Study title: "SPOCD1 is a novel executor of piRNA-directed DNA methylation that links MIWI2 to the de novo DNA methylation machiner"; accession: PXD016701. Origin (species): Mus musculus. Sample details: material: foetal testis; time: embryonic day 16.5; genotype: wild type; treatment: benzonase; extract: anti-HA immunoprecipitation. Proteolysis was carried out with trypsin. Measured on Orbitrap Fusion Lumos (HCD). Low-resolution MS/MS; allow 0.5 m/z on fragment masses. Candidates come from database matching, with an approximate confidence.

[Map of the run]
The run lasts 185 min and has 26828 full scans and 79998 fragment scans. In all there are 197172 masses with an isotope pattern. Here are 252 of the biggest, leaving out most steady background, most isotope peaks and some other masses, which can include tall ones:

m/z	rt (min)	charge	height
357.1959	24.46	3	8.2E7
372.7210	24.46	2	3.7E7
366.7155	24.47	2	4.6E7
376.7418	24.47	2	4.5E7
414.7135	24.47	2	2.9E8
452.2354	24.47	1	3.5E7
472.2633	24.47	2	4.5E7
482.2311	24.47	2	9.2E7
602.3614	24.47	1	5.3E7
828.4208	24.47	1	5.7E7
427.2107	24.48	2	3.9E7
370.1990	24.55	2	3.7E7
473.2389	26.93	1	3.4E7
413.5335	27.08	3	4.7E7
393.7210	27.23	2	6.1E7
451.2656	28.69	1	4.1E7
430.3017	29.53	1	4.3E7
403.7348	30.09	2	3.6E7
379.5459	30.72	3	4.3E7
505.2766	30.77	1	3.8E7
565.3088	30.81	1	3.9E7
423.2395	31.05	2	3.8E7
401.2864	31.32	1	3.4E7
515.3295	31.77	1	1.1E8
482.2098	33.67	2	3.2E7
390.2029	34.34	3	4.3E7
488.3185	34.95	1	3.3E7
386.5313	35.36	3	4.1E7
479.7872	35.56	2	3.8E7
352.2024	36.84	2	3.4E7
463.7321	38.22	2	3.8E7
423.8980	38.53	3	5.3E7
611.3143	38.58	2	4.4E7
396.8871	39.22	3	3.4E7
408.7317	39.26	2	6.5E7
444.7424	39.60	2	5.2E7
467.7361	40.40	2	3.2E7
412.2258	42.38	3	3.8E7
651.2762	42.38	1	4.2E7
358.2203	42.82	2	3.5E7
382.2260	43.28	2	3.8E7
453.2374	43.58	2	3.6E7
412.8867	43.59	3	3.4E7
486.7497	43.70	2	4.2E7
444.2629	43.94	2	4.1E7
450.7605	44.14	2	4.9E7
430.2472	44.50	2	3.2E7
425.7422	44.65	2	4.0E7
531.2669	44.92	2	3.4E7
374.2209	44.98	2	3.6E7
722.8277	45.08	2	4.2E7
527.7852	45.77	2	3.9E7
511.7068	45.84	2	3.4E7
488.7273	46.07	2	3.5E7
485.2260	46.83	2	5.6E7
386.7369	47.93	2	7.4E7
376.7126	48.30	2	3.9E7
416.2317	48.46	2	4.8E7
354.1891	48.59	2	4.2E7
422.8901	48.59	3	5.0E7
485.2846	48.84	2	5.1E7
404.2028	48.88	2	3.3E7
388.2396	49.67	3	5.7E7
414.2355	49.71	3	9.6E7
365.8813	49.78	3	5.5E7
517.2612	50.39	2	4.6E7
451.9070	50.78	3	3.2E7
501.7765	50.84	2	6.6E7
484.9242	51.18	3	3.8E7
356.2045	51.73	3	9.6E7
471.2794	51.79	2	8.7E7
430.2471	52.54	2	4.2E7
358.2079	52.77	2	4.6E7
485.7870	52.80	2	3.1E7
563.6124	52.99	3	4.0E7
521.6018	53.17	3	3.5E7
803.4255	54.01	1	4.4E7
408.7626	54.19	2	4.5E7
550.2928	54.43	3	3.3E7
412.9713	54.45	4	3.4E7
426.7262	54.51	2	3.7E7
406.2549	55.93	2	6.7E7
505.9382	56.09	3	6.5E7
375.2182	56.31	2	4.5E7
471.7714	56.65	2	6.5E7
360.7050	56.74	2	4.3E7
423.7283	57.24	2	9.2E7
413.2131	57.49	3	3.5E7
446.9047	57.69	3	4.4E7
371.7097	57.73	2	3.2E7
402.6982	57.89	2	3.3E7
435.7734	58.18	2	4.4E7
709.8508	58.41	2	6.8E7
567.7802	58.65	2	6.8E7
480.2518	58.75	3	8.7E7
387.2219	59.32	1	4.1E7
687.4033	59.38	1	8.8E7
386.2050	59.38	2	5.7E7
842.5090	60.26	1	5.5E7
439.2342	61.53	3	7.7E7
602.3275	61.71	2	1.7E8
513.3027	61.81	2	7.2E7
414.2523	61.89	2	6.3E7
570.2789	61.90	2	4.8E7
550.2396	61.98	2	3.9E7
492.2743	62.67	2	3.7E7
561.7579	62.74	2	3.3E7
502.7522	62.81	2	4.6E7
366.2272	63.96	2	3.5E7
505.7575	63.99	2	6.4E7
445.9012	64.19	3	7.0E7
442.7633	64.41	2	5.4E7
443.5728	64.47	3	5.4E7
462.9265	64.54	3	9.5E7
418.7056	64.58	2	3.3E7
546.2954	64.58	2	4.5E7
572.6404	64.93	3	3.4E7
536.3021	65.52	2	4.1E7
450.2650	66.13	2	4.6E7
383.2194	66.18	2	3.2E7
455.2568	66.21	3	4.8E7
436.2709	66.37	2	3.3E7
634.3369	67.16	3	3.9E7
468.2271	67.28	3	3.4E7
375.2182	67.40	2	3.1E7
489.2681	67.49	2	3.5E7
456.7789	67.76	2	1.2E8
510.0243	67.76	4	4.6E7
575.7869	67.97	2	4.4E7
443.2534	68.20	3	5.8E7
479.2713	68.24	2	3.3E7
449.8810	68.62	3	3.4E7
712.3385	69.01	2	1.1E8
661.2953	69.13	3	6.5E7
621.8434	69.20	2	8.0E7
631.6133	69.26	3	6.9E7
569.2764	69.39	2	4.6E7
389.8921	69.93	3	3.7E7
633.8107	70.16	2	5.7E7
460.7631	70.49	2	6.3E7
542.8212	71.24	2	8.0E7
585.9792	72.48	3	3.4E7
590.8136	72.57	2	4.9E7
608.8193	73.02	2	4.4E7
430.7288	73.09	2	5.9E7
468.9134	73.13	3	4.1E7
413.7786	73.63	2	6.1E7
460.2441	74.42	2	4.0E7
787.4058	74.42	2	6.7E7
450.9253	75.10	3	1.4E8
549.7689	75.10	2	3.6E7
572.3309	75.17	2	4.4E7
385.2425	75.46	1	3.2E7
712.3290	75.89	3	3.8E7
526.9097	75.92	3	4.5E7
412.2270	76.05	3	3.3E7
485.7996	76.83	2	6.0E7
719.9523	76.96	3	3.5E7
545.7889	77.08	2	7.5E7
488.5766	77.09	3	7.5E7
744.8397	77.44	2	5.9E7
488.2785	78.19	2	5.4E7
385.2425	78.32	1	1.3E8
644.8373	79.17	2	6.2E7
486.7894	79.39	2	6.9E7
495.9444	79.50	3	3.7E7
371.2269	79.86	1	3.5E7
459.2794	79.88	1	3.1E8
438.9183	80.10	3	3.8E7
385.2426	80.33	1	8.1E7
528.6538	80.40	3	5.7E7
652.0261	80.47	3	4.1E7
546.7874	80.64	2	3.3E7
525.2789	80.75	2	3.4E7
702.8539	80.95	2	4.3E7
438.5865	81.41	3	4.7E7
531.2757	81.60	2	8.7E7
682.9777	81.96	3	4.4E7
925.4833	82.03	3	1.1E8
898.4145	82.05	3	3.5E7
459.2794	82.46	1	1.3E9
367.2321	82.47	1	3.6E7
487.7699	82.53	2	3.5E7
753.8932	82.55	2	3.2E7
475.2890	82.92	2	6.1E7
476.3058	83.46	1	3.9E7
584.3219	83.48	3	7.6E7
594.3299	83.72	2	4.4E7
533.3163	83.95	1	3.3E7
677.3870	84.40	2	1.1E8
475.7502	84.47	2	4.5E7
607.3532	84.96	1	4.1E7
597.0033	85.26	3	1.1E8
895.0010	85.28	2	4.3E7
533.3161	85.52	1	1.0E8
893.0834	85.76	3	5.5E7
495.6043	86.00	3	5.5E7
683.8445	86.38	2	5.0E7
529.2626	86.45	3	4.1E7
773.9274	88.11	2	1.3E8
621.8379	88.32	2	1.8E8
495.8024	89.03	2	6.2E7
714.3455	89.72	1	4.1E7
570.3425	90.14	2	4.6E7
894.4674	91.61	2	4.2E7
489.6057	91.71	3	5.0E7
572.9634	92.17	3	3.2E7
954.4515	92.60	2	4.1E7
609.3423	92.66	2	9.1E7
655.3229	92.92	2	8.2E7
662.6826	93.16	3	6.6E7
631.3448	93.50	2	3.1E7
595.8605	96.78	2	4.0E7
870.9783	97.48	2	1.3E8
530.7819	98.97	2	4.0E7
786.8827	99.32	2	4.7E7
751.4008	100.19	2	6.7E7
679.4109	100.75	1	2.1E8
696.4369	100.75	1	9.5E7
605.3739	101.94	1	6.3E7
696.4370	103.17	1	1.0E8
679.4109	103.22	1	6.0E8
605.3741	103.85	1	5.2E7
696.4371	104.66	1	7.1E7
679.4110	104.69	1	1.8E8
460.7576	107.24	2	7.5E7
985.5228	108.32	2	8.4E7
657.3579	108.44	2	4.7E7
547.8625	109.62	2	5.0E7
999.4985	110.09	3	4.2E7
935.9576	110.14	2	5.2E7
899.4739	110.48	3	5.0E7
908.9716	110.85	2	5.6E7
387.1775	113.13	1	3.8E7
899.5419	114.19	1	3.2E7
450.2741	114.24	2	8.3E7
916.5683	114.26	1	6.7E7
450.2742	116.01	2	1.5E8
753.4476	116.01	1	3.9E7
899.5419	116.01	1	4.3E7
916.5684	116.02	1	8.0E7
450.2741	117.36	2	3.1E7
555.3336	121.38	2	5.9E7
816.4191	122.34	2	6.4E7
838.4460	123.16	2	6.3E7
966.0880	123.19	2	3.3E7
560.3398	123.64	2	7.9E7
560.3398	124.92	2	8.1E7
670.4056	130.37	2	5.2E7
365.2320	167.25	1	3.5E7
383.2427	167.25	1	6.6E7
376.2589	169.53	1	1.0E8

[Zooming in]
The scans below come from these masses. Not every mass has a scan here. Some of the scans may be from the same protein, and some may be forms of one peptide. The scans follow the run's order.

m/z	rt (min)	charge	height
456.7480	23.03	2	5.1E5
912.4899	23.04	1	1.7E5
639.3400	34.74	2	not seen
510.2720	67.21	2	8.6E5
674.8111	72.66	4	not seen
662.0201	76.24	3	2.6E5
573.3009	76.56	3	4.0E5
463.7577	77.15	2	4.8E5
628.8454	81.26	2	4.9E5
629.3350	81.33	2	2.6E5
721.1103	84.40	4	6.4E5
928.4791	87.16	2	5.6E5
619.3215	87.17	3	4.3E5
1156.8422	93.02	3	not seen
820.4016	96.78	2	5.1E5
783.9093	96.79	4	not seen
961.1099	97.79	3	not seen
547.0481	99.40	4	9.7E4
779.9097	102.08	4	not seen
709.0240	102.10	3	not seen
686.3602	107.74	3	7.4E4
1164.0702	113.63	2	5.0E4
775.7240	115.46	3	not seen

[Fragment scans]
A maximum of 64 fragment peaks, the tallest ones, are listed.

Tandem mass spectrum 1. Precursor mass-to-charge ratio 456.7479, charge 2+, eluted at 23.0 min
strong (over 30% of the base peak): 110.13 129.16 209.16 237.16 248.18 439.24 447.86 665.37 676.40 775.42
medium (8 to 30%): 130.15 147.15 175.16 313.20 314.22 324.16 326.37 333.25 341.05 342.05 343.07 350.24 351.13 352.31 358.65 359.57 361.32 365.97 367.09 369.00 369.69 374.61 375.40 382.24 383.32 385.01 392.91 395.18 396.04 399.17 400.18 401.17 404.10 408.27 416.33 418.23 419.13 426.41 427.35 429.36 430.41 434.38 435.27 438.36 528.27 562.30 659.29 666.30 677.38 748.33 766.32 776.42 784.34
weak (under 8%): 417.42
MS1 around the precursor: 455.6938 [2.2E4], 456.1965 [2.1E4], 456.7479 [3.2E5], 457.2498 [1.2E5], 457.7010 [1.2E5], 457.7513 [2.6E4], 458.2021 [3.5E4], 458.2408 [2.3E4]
Peaks accounted for: 147.15 y1 | 248.18 y2 | 434.38 y4 | 562.30 y5 | 676.40 y6 | 775.42 y7 | 237.16 b2 | 351.13 b3 | 665.37 b6 | 766.32 b7 | 129.16 y1-H2O | 209.16 a2 | 333.25 b3-H2O or b6^2+ | 447.86 precursor-H2O^2+ | 666.30 b6 M+1 | 677.38 y6 M+1 | 776.42 y7 M+1
Candidate peptides:
1. HVNKGETK | confident, 99%

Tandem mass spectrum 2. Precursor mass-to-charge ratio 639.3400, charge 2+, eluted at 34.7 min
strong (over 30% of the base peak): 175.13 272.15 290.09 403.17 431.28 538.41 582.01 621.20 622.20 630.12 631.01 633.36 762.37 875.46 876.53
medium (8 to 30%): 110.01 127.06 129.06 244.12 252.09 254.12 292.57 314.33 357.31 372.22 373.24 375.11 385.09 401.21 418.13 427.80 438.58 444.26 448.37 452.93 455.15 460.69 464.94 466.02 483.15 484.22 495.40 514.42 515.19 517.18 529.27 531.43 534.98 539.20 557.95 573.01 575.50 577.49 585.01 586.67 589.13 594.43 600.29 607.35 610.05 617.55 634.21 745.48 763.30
Peaks accounted for: 175.13 y1 | 431.28 y3 | 633.36 y5 | 762.37 y6 | 875.46 y7 | 538.41 y9^2+ | 582.01 y10^2+ | 290.09 b3 | 403.17 b4 | 272.15 b3-H2O | 385.09 b4-H2O | 375.11 a4 | 529.27 y4-NH3 or y9-H2O^2+ | 630.12 precursor-H2O^2+ | 634.21 y5 M+1 | 763.30 y6 M+1 | 876.53 y7 M+1
Candidate peptides:
1. DSSLLESDKKR | confident, 99%

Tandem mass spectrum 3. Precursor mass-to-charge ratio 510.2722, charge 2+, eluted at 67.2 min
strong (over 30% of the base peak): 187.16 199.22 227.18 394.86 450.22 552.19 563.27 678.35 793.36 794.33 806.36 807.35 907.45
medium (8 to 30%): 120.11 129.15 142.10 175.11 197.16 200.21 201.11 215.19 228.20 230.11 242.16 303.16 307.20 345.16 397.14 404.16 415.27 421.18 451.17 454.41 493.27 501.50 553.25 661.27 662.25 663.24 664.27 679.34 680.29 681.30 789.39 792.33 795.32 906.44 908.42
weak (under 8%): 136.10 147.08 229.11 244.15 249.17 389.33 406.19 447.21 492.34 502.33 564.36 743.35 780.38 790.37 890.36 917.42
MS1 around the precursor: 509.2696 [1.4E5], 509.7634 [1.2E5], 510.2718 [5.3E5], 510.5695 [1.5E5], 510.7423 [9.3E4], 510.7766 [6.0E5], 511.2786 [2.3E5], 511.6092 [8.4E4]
Peaks accounted for: 147.08 y1 | 307.20 y2 | 421.18 y3 | 552.19 y4 | 680.29 y5 | 793.36 y6 | 397.14 y6^2+ | 906.44 y7 | 227.18 b2 | 129.15 y1-H2O | 404.16 y3-NH3 | 663.24 y5-NH3 | 199.22 a2 | 501.50 precursor-H2O^2+ | 553.25 y4 M+1 | 664.27 y5-NH3 M+1 | 681.30 y5 M+1 | 794.33 y6 M+1
Candidate peptides:
1. ILLQMNC[Carbamidomethyl]K | confident, 99%

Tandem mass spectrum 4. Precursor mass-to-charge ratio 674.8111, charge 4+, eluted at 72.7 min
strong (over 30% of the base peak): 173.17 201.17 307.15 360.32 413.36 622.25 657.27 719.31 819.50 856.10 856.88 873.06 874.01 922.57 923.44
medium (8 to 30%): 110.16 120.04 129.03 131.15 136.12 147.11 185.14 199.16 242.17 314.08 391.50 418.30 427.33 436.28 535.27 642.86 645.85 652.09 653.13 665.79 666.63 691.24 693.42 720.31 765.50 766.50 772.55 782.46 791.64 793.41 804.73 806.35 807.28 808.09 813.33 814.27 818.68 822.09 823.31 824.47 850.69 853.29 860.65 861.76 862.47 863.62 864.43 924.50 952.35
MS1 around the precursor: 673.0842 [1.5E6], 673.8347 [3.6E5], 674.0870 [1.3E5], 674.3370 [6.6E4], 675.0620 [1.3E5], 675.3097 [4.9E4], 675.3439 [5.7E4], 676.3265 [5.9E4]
Peaks accounted for: 147.11 y1 | 307.15 y2 | 436.28 y3 | 535.27 y4 | 622.25 y5 | 719.31 y6 | 360.32 y6^2+ | 806.35 y7 | 645.85 y11^2+ | 873.06 y14^2+ | 922.57 y15^2+ | 242.17 b2 | 853.29 b7 | 427.33 b7^2+ | 952.35 b8 | 772.55 b12^2+ | 822.09 b13^2+ | 110.16 immonium H | 120.04 immonium F | 136.12 immonium Y | 720.31 y6 M+1
Candidate peptides:
1. IQC[Carbamidomethyl]HNEAVYQYHVTFSPSVEC[Carbamidomethyl]K | confident, 99%

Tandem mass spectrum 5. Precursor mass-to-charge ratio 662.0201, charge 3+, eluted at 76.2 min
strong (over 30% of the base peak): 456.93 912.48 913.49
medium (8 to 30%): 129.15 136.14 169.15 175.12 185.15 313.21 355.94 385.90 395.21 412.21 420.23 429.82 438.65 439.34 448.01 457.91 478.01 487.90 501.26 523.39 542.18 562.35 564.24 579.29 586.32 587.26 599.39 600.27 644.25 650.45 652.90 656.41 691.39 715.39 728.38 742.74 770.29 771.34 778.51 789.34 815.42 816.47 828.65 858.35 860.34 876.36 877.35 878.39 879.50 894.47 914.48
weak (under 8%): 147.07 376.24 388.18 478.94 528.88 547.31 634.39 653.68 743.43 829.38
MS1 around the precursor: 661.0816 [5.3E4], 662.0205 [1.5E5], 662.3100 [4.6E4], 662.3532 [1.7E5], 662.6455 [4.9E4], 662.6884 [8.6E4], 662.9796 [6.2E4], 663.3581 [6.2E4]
Peaks accounted for: 175.12 y1 | 388.18 y3 | 501.26 y4 | 600.27 y5 | 728.38 y6 | 815.42 y7 | 912.48 y8 | 456.93 y8^2+ | 789.34 b6 | 395.21 b6^2+ | 876.36 b7 | 438.65 b7^2+ | 644.25 b5-NH3 | 771.34 b6-H2O | 858.35 b7-H2O | 816.47 y7 M+1 | 877.35 b7 M+1 | 913.49 y8 M+1
Candidate peptides:
1. KLC[Carbamidomethyl]C[Carbamidomethyl]VQSPVPSQVINVR | confident, 99%

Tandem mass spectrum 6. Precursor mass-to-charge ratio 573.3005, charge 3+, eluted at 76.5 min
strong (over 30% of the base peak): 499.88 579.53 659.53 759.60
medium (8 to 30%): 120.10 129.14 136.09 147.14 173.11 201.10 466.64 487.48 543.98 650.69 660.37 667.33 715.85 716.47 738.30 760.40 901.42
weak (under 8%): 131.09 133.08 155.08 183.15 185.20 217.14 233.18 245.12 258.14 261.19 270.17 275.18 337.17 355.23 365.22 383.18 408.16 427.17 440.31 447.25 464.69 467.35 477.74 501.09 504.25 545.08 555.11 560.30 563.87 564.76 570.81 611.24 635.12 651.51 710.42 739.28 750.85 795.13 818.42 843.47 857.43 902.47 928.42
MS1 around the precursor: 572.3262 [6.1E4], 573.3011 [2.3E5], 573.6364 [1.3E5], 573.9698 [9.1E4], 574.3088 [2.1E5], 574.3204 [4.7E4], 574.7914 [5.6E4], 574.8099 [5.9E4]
Peaks accounted for: 147.14 y1 | 275.18 y2 | 447.25 y4 | 560.30 y5 | 487.48 y8^2+ | 543.98 y9^2+ | 579.53 y10^2+ | 659.53 y11^2+ | 715.85 y12^2+ | 759.60 y13^2+ | 795.13 y14^2+ | 201.10 b2 | 901.42 b8 | 129.14 y1-H2O | 183.15 b2-H2O | 270.17 b3-H2O | 383.18 b4-H2O | 173.11 a2 | 902.47 b8 M+1
Candidate peptides:
1. EASLC[Carbamidomethyl]ALRQEITAQK | confident, 99%

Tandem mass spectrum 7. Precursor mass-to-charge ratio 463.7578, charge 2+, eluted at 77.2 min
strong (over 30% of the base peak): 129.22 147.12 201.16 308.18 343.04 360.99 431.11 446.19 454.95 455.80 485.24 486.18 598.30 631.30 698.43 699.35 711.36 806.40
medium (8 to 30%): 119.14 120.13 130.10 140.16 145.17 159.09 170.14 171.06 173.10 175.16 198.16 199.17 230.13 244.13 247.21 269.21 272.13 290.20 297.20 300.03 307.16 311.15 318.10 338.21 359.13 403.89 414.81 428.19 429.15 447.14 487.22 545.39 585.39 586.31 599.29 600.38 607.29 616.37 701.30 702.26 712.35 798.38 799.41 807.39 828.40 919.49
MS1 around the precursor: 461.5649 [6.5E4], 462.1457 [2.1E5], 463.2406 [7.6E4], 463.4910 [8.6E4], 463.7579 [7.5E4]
Peaks accounted for: 175.16 y1 | 338.21 y2 | 485.24 y3 | 598.30 y4 | 711.36 y5 | 798.38 y6 | 198.16 b2-H2O | 199.17 b2-NH3 | 311.15 b3-H2O | 454.95 precursor-H2O^2+ | 120.13 immonium F | 486.18 y3 M+1 | 712.35 y5 M+1
Candidate peptides:
1. QSLIFYR | confident, 99%

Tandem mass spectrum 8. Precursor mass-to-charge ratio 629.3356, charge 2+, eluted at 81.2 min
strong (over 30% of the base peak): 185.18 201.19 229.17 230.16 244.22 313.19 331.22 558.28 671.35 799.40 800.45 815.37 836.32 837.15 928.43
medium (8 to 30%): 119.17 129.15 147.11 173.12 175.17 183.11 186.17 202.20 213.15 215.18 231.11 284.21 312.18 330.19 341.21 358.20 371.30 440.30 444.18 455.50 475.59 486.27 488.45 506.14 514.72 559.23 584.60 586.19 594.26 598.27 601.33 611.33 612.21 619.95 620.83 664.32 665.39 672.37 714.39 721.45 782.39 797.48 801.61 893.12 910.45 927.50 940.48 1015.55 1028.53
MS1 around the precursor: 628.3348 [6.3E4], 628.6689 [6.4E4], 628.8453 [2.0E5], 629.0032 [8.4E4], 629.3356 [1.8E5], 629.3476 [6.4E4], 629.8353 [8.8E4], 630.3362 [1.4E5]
Peaks accounted for: 147.11 y1 | 244.22 y2 | 331.22 y3 | 444.18 y4 | 558.28 y5 | 671.35 y6 | 799.40 y7 | 927.50 y8 | 1028.53 y9 | 229.17 b2 | 330.19 b3 | 586.19 b5 | 129.15 y1-H2O | 313.19 y3-H2O | 782.39 y7-NH3 | 910.45 y8-NH3 | 312.18 b3-H2O | 440.30 b4-H2O | 201.19 a2 | 619.95 precursor-H2O^2+ | 559.23 y5 M+1 | 672.37 y6 M+1 | 800.45 y7 M+1
Candidate peptides:
1. DLTQQINLSPK selected as M+1 | doubtful, 30%
2. DLTQQIN[Deamidated]LSPK | doubtful, 25%
3. DLTQQ[Deamidated]INLSPK | doubtful, 20%
4. DLTQ[Deamidated]QINLSPK | doubtful, 10%
5. something unlisted | doubtful, 15%

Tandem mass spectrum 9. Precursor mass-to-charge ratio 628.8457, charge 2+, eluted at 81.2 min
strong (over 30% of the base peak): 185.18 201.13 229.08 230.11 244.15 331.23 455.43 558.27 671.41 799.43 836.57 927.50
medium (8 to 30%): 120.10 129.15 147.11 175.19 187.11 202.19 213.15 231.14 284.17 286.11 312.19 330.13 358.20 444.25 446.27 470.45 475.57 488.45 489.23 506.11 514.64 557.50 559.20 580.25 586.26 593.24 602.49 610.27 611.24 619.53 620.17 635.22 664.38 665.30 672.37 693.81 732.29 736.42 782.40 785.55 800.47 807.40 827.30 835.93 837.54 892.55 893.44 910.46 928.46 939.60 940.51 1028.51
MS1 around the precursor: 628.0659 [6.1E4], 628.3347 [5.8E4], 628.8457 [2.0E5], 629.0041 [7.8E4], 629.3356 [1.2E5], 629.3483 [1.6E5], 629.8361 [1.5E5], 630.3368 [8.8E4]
Peaks accounted for: 147.11 y1 | 244.15 y2 | 331.23 y3 | 444.25 y4 | 558.27 y5 | 671.41 y6 | 799.43 y7 | 927.50 y8 | 1028.51 y9 | 229.08 b2 | 330.13 b3 | 586.26 b5 | 129.15 y1-H2O | 782.40 y7-NH3 | 910.46 y8-NH3 | 455.43 y8-H2O^2+ | 312.19 b3-H2O | 201.13 a2 | 559.20 y5 M+1 | 672.37 y6 M+1 | 800.47 y7 M+1 | 928.46 y8 M+1
Candidate peptides:
1. DLTQQINLSPK | confident, 99%

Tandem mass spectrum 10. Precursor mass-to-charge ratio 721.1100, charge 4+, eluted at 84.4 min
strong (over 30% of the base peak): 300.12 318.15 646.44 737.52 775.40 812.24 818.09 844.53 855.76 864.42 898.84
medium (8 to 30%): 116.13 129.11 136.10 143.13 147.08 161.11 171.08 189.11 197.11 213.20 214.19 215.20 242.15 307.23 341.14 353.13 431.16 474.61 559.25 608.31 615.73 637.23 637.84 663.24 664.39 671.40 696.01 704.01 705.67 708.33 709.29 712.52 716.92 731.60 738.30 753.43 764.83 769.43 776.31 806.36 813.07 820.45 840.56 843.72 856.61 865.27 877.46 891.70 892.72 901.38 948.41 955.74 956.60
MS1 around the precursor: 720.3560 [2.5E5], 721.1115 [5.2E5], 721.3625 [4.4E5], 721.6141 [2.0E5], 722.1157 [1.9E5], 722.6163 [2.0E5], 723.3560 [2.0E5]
Peaks accounted for: 147.08 y1 | 307.23 y2 | 663.24 y5 | 877.46 y7 | 948.41 y8 | 646.44 y12^2+ | 696.01 y13^2+ | 753.43 y14^2+ | 818.09 y15^2+ | 891.70 y16^2+ | 955.74 y17^2+ | 775.40 y21^3+ | 855.76 y23^3+ | 898.84 y24^3+ | 189.11 b2 | 318.15 b3 | 431.16 b4 | 559.25 b5 | 129.11 y1-H2O | 171.08 b2-H2O | 300.12 b3-H2O | 161.11 a2 | 737.52 y20^3+ or b13-H2O^2+ | 716.92 precursor-H2O^4+
Candidate peptides:
1. STELQISNVKFEDVGGNDATLKEVC[Carbamidomethyl]K | confident, 99%

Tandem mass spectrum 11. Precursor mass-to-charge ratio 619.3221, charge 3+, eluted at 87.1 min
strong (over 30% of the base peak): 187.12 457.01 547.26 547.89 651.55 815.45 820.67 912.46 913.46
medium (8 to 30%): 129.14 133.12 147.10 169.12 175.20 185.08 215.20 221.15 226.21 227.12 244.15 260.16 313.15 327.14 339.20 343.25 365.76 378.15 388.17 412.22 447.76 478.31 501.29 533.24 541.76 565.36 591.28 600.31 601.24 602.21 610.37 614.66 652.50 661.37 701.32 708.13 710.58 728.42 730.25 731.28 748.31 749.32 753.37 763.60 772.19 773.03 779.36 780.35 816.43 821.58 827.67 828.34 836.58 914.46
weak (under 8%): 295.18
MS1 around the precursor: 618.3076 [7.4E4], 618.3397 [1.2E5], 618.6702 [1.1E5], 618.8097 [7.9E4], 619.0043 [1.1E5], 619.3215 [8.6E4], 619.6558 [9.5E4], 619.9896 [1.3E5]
Against scan 5, the neutral mass is about 128.09 Da lighter. Shared peaks include that scan's y1, y3, y4, y5, y6, y7, y8 and y8^2+. Moved by the same mass: that scan's b7 to 748.31 (b6 here).
Peaks accounted for: 175.20 y1 | 388.17 y3 | 501.29 y4 | 600.31 y5 | 728.42 y6 | 815.45 y7 | 912.46 y8 | 457.01 y8^2+ | 533.24 b4 | 748.31 b6 | 730.25 b6-H2O | 828.34 b7-NH3 | 749.32 b6 M+1 | 816.43 y7 M+1 | 913.46 y8 M+1
Candidate peptides:
1. LC[Carbamidomethyl]C[Carbamidomethyl]VQSPVPSQVINVR | confident, 99%

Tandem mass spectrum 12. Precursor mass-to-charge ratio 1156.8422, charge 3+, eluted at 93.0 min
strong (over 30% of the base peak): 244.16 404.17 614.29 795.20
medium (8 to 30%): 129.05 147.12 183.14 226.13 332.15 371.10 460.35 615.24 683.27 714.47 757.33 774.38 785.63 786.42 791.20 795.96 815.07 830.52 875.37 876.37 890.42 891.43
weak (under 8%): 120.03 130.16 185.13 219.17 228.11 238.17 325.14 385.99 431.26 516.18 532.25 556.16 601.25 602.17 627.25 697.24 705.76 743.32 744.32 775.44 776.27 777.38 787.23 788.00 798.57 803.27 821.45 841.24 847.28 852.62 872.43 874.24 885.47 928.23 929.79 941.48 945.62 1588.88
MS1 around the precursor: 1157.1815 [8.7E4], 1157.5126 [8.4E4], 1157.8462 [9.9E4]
Peaks accounted for: 147.12 y1 | 244.16 y2 | 404.17 y3 | 614.29 y5 | 774.38 y6 | 875.37 y7 | 795.20 y14^2+ | 185.13 b2 | 332.15 b3 | 791.20 b8 | 890.42 b9 | 129.05 y1-H2O | 226.13 y2-H2O | 757.33 y6-NH3 | 371.10 b4-H2O | 601.25 b6-H2O | 872.43 b9-H2O | 120.03 immonium F | 615.24 y5 M+1 | 775.44 y6 M+1 | 876.37 y7 M+1
Candidate peptides:
1. LAFGTEGDVDSASSLNSDNPGTENSQTC[Carbamidomethyl]PLC[Carbamidomethyl]PK | fairly confident, 90%

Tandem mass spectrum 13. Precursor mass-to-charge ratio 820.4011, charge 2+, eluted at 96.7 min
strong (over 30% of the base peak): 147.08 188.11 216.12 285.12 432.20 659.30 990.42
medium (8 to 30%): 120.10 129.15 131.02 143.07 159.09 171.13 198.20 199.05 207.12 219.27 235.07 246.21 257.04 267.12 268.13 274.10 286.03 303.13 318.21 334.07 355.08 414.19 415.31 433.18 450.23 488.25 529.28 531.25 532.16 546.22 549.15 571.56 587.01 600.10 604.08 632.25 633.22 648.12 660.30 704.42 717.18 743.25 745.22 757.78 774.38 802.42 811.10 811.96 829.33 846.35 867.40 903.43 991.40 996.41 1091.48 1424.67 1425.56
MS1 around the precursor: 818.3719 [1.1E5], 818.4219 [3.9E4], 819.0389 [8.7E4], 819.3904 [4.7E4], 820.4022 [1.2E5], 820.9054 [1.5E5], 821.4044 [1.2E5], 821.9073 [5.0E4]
Peaks accounted for: 147.08 y1 | 246.21 y2 | 432.20 y3 | 546.22 y4 | 659.30 y5 | 774.38 y6 | 903.43 y7 | 990.42 y8 | 1091.48 y9 | 1424.67 y12 | 216.12 b2 | 303.13 b3 | 450.23 b4 | 549.15 b5 | 129.15 y1-H2O | 414.19 y3-H2O | 529.28 y4-NH3 | 199.05 b2-NH3 | 285.12 b3-H2O | 531.25 b5-H2O | 532.16 b5-NH3 | 632.25 b6-H2O | 188.11 a2 | 120.10 immonium F | 159.09 immonium W | 660.30 y5 M+1 | 991.40 y8 M+1 | 1425.56 y12 M+1
Candidate peptides:
1. NTSFVTSEDLNWVK | confident, 99%

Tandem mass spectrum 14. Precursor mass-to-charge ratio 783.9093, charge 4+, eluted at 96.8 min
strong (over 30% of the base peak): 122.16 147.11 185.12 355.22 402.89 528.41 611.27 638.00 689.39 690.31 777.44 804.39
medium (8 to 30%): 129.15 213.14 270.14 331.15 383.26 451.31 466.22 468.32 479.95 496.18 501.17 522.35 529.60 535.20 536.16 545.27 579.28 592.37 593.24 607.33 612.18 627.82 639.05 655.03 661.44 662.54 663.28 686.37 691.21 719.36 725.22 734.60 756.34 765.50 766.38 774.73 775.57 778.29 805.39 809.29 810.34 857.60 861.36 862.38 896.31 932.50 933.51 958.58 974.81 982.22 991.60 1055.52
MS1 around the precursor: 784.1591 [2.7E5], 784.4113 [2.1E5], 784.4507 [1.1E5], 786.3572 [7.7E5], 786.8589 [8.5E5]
Peaks accounted for: 861.36 y7 | 958.58 y8 | 479.95 y8^2+ | 1055.52 y9 | 528.41 y9^2+ | 932.50 y17^2+ | 777.44 y22^3+ | 213.14 b2 | 466.22 b4 | 579.28 b5 | 804.39 b7 | 402.89 b7^2+ | 734.60 b14^2+ | 982.22 b19^2+ | 185.12 a2 | 451.31 y3 or b8^2+ | 535.20 y4-NH3 or b10^2+ | 805.39 b7 M+1 | 862.38 y7 M+1
Candidate peptides:
1. DPPRLPQPPALSPTSLHSADPPPVLTM[Oxidation]ER | fairly confident, 90%

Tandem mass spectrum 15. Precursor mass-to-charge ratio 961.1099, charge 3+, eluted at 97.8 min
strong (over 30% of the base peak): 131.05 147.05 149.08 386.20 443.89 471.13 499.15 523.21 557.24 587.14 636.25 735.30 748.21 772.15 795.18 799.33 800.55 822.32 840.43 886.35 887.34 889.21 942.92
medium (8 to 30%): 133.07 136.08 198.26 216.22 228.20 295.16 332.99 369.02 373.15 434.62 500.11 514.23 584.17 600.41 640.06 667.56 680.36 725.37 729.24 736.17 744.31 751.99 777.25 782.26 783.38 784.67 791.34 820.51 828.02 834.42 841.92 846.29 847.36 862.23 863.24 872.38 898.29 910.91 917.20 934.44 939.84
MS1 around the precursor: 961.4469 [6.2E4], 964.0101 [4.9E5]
Peaks accounted for: 587.14 y4 | 799.33 y6 | 886.35 y7 | 443.89 y7^2+ | 557.24 y9^2+ | 942.92 y16^2+ | 729.24 y18^3+ | 795.18 y20^3+ | 386.20 b4 | 499.15 b5 | 834.42 b8 | 636.25 b11^2+ | 782.26 y6-NH3 | 369.02 b4-NH3 | 136.08 immonium Y | 500.11 b5 M+1 | 887.34 y7 M+1
Candidate peptides:
1. [Gln->pyro-Glu]-QGC[Carbamidomethyl]GIPTHYIC[Carbamidomethyl]VLNTANLSPDHM[Oxidation]QR | fairly confident, 90%

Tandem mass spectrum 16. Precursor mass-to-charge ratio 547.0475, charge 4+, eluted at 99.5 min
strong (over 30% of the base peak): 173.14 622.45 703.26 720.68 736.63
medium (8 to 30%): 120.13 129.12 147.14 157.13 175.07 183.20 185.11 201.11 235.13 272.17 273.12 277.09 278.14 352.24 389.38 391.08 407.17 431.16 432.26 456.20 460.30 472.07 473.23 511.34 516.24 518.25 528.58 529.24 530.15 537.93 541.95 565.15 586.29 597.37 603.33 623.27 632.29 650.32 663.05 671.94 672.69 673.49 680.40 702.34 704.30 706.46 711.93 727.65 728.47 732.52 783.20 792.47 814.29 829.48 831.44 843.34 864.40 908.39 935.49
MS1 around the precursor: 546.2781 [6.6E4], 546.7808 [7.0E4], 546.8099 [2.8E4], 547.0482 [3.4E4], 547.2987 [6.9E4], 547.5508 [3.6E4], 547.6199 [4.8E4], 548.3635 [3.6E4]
Peaks accounted for: 147.14 y1 | 516.24 y4 | 829.48 y7 | 565.15 y10^2+ | 671.94 y12^2+ | 736.63 y13^2+ | 473.23 b4 | 586.29 b5 | 843.34 b7 | 529.24 b9^2+ | 456.20 b4-NH3 | 472.07 b8^2+ or y8^2+ | 622.45 y11^2+ or b11^2+
Candidate peptides:
1. KTENLQEVDGEIEALLQKK | confident, 99%

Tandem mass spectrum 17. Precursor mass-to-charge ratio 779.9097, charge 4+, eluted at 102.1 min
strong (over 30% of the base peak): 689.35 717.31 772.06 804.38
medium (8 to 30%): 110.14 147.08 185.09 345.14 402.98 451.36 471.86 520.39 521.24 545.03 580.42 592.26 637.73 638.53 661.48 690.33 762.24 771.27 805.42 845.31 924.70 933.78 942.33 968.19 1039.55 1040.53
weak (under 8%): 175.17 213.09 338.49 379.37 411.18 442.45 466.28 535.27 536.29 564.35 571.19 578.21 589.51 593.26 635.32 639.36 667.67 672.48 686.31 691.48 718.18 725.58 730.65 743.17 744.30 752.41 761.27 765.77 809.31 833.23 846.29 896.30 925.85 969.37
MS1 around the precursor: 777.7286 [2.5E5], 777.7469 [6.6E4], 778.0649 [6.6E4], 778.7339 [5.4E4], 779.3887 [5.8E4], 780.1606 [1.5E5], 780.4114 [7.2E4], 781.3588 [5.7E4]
Compared with scan 14, this peptide measures about 16.00 Da lighter. The peaks in common include scan 14's b2, b4, b7 and b7^2+. Moved by the same mass, divided by the ion's charge: scan 14's y7 to 845.31, y8 to 942.33, y8^2+ to 471.86, y9^2+ to 520.39, y17^2+ to 924.70.
Peaks accounted for: 175.17 y1 | 536.29 y4 | 845.31 y7 | 942.33 y8 | 471.86 y8^2+ | 520.39 y9^2+ | 924.70 y17^2+ | 968.19 y18^2+ | 772.06 y22^3+ | 213.09 b2 | 466.28 b4 | 804.38 b7 | 402.98 b7^2+ | 451.36 b8^2+ | 535.27 b10^2+ | 592.26 b11^2+ | 635.32 b12^2+ | 185.09 a2 | 1039.55 y9 or b20^2+ | 110.14 immonium H | 805.42 b7 M+1 | 846.29 y7 M+1
Candidate peptides:
1. DPPRLPQPPALSPTSLHSADPPPVLTMER | confident, 99%

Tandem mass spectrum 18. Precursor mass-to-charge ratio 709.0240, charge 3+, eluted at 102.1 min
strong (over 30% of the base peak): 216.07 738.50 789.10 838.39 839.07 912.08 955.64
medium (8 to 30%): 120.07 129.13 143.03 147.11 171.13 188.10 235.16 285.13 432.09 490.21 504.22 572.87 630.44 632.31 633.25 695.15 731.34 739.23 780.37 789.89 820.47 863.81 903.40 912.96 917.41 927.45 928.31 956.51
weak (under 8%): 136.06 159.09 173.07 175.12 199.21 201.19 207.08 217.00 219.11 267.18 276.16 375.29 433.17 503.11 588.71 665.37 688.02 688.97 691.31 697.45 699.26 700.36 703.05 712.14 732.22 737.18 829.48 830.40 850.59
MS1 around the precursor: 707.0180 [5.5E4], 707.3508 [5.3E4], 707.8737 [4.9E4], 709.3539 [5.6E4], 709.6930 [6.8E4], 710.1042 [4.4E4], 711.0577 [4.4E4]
Compared with scan 13, the neutral mass is about 485.26 Da heavier. Recurring here: scan 13's b2. Shifted by that mass: that scan's y1 to 632.31 (y5 here), y2 to 731.34 (y6 here), y3 to 917.41 (y7 here).
Peaks accounted for: 175.12 y1 | 276.16 y2 | 375.29 y3 | 504.22 y4 | 632.31 y5 | 731.34 y6 | 917.41 y7 | 572.87 y9^2+ | 630.44 y10^2+ | 695.15 y11^2+ | 738.50 y12^2+ | 789.10 y13^2+ | 838.39 y14^2+ | 912.08 y15^2+ | 955.64 y16^2+ | 216.07 b2 | 737.18 b7 | 285.13 b3-H2O | 432.09 b4-H2O | 188.10 a2 or y3^2+ | 120.07 immonium F | 159.09 immonium W | 732.22 y6 M+1
Candidate peptides:
1. NTSFVTSEDLNWVKEVTR | confident, 99%

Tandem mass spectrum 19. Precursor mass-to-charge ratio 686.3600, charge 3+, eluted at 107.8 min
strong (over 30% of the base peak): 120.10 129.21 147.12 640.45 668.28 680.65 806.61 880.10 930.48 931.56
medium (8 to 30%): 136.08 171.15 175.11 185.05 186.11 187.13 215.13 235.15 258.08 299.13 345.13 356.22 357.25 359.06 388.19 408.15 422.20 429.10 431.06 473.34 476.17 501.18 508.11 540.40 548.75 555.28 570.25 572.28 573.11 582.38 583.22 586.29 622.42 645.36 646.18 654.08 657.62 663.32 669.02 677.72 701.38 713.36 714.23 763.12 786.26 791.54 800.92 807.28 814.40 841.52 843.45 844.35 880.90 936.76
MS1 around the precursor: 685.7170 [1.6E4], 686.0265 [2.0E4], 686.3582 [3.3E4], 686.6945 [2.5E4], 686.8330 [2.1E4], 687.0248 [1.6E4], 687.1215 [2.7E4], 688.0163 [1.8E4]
Against scan 16, the neutral mass is about 128.10 Da lighter. Recurring here: that scan's b4, b5, b7 and y1. Moved by the same mass: scan 16's y4 to 388.19 (y3 here), y7 to 701.38 (y6 here).
Peaks accounted for: 147.12 y1 | 388.19 y3 | 572.28 y5 | 701.38 y6 | 814.40 y7 | 359.06 b3 | 473.34 b4 | 586.29 b5 | 714.23 b6 | 843.45 b7 | 422.20 b7^2+ | 622.42 b11^2+ | 129.21 y1-H2O | 258.08 y2-NH3 | 555.28 y5-NH3 | 501.18 y4 or y9^2+ | 680.65 precursor-H2O^3+ | 844.35 b7 M+1
Candidate peptides:
1. KTENLQEVDGEIEALLQK | confident, 99%

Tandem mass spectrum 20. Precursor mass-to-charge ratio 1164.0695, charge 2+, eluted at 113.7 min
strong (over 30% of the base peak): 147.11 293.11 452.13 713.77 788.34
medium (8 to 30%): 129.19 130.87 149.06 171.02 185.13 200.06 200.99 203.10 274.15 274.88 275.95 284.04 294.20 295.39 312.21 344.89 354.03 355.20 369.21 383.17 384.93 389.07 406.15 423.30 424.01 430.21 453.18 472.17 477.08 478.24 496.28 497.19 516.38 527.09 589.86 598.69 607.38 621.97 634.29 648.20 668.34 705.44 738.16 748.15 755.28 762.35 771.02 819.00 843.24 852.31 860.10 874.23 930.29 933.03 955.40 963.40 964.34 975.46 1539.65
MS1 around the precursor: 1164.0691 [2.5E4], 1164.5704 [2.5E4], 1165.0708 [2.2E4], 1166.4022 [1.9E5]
Peaks accounted for: 293.11 y2 | 406.15 y3 | 477.08 y4 | 788.34 y7 | 452.13 b4 | 963.40 b9 | 607.38 b11^2+ | 713.77 b13^2+ | 1539.65 b14 | 819.00 b15^2+ | 389.07 y3-NH3 | 634.29 a6 | 453.18 b4 M+1
Candidate peptides:
1. ADHQPLTEASYVNLPTIALC[Carbamidomethyl]N | confident, 99%

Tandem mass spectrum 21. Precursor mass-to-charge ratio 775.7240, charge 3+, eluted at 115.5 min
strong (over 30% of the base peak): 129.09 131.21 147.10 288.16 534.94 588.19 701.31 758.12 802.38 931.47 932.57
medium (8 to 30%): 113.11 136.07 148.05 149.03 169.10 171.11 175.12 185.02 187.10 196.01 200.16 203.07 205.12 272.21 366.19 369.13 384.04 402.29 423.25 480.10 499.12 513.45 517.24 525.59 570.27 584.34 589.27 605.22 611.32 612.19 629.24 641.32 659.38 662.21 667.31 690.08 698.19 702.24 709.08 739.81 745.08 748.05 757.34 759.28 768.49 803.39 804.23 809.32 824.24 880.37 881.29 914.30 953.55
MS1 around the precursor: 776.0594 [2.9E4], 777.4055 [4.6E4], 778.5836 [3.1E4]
Peaks accounted for: 175.12 y1 | 288.16 y2 | 517.24 y4 | 588.19 y5 | 701.31 y6 | 802.38 y7 | 931.47 y8 | 629.24 y11^2+ | 809.32 y14^2+ | 534.94 b10^2+ | 584.34 b11^2+ | 641.32 b12^2+ | 570.27 y5-H2O | 499.12 b5 or y4-H2O | 589.27 y5 M+1 | 702.24 y6 M+1 | 803.39 y7 M+1
Candidate peptides:
1. N[Deamidated]GTKPPLDEDVNLETIANDLR | fairly confident, 95%

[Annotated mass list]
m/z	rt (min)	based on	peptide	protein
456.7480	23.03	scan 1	HVNKGETK	Trmt1l
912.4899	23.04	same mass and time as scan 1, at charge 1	HVNKGETK	Trmt1l
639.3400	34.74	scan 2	DSSLLESDKKR	Nvl
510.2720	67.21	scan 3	ILLQMNC[Carbamidomethyl]K	Piwil2
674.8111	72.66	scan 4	IQC[Carbamidomethyl]HNEAVYQYHVTFSPSVEC[Carbamidomethyl]K	Piwil2
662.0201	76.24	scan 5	KLC[Carbamidomethyl]C[Carbamidomethyl]VQSPVPSQVINVR	Piwil2
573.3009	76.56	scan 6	EASLC[Carbamidomethyl]ALRQEITAQK	Nvl
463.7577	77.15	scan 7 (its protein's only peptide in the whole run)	QSLIFYR	Plekhj1 (rests on one peptide)
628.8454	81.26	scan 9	DLTQQINLSPK	Piwil2
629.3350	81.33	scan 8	DLTQQINLSPK selected as M+1 (modification uncertain)	Piwil2
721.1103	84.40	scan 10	STELQISNVKFEDVGGNDATLKEVC[Carbamidomethyl]K	Nvl
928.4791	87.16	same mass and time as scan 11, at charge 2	LC[Carbamidomethyl]C[Carbamidomethyl]VQSPVPSQVINVR	Piwil2
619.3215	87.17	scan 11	LC[Carbamidomethyl]C[Carbamidomethyl]VQSPVPSQVINVR	Piwil2
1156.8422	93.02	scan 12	LAFGTEGDVDSASSLNSDNPGTENSQTC[Carbamidomethyl]PLC[Carbamidomethyl]PK	Trmt1l
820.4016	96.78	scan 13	NTSFVTSEDLNWVK	Piwil2
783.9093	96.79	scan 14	DPPRLPQPPALSPTSLHSADPPPVLTM[Oxidation]ER	Piwil2
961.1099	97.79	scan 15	[Gln->pyro-Glu]-QGC[Carbamidomethyl]GIPTHYIC[Carbamidomethyl]VLNTANLSPDHM[Oxidation]QR	Piwil2
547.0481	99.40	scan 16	KTENLQEVDGEIEALLQKK	Nvl
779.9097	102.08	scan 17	DPPRLPQPPALSPTSLHSADPPPVLTMER	Piwil2
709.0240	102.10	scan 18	NTSFVTSEDLNWVKEVTR	Piwil2
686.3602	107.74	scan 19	KTENLQEVDGEIEALLQK	Nvl
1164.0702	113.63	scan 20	ADHQPLTEASYVNLPTIALC[Carbamidomethyl]N	Rpsa
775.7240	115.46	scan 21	N[Deamidated]GTKPPLDEDVNLETIANDLR	Nvl

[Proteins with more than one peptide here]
- Scans 1 and 12: 2 peptides of tRNA (guanine(27)-N(2))-dimethyltransferase (Trmt1l, A2RSY6). These scans cover residues 91-123 and 203-210 of its 728 residues.
- Scans 2, 6, 10, 16, 19 and 21: 6 peptides of Nuclear valosin-containing protein-like (Nvl, Q9DBY8). These scans cover residues 208-218, 230-248, 253-278, 763-783 and 798-812 of its 855 residues.
- Scans 3, 4, 5, 8, 9, 11, 13, 14, 15, 17 and 18: 9 peptides of Piwi-like protein 2 (Piwil2, Q8CDG1). These scans cover residues 178-206, 231-252, 514-524, 575-592, 684-700, 715-722 and 896-920 of its 971 residues.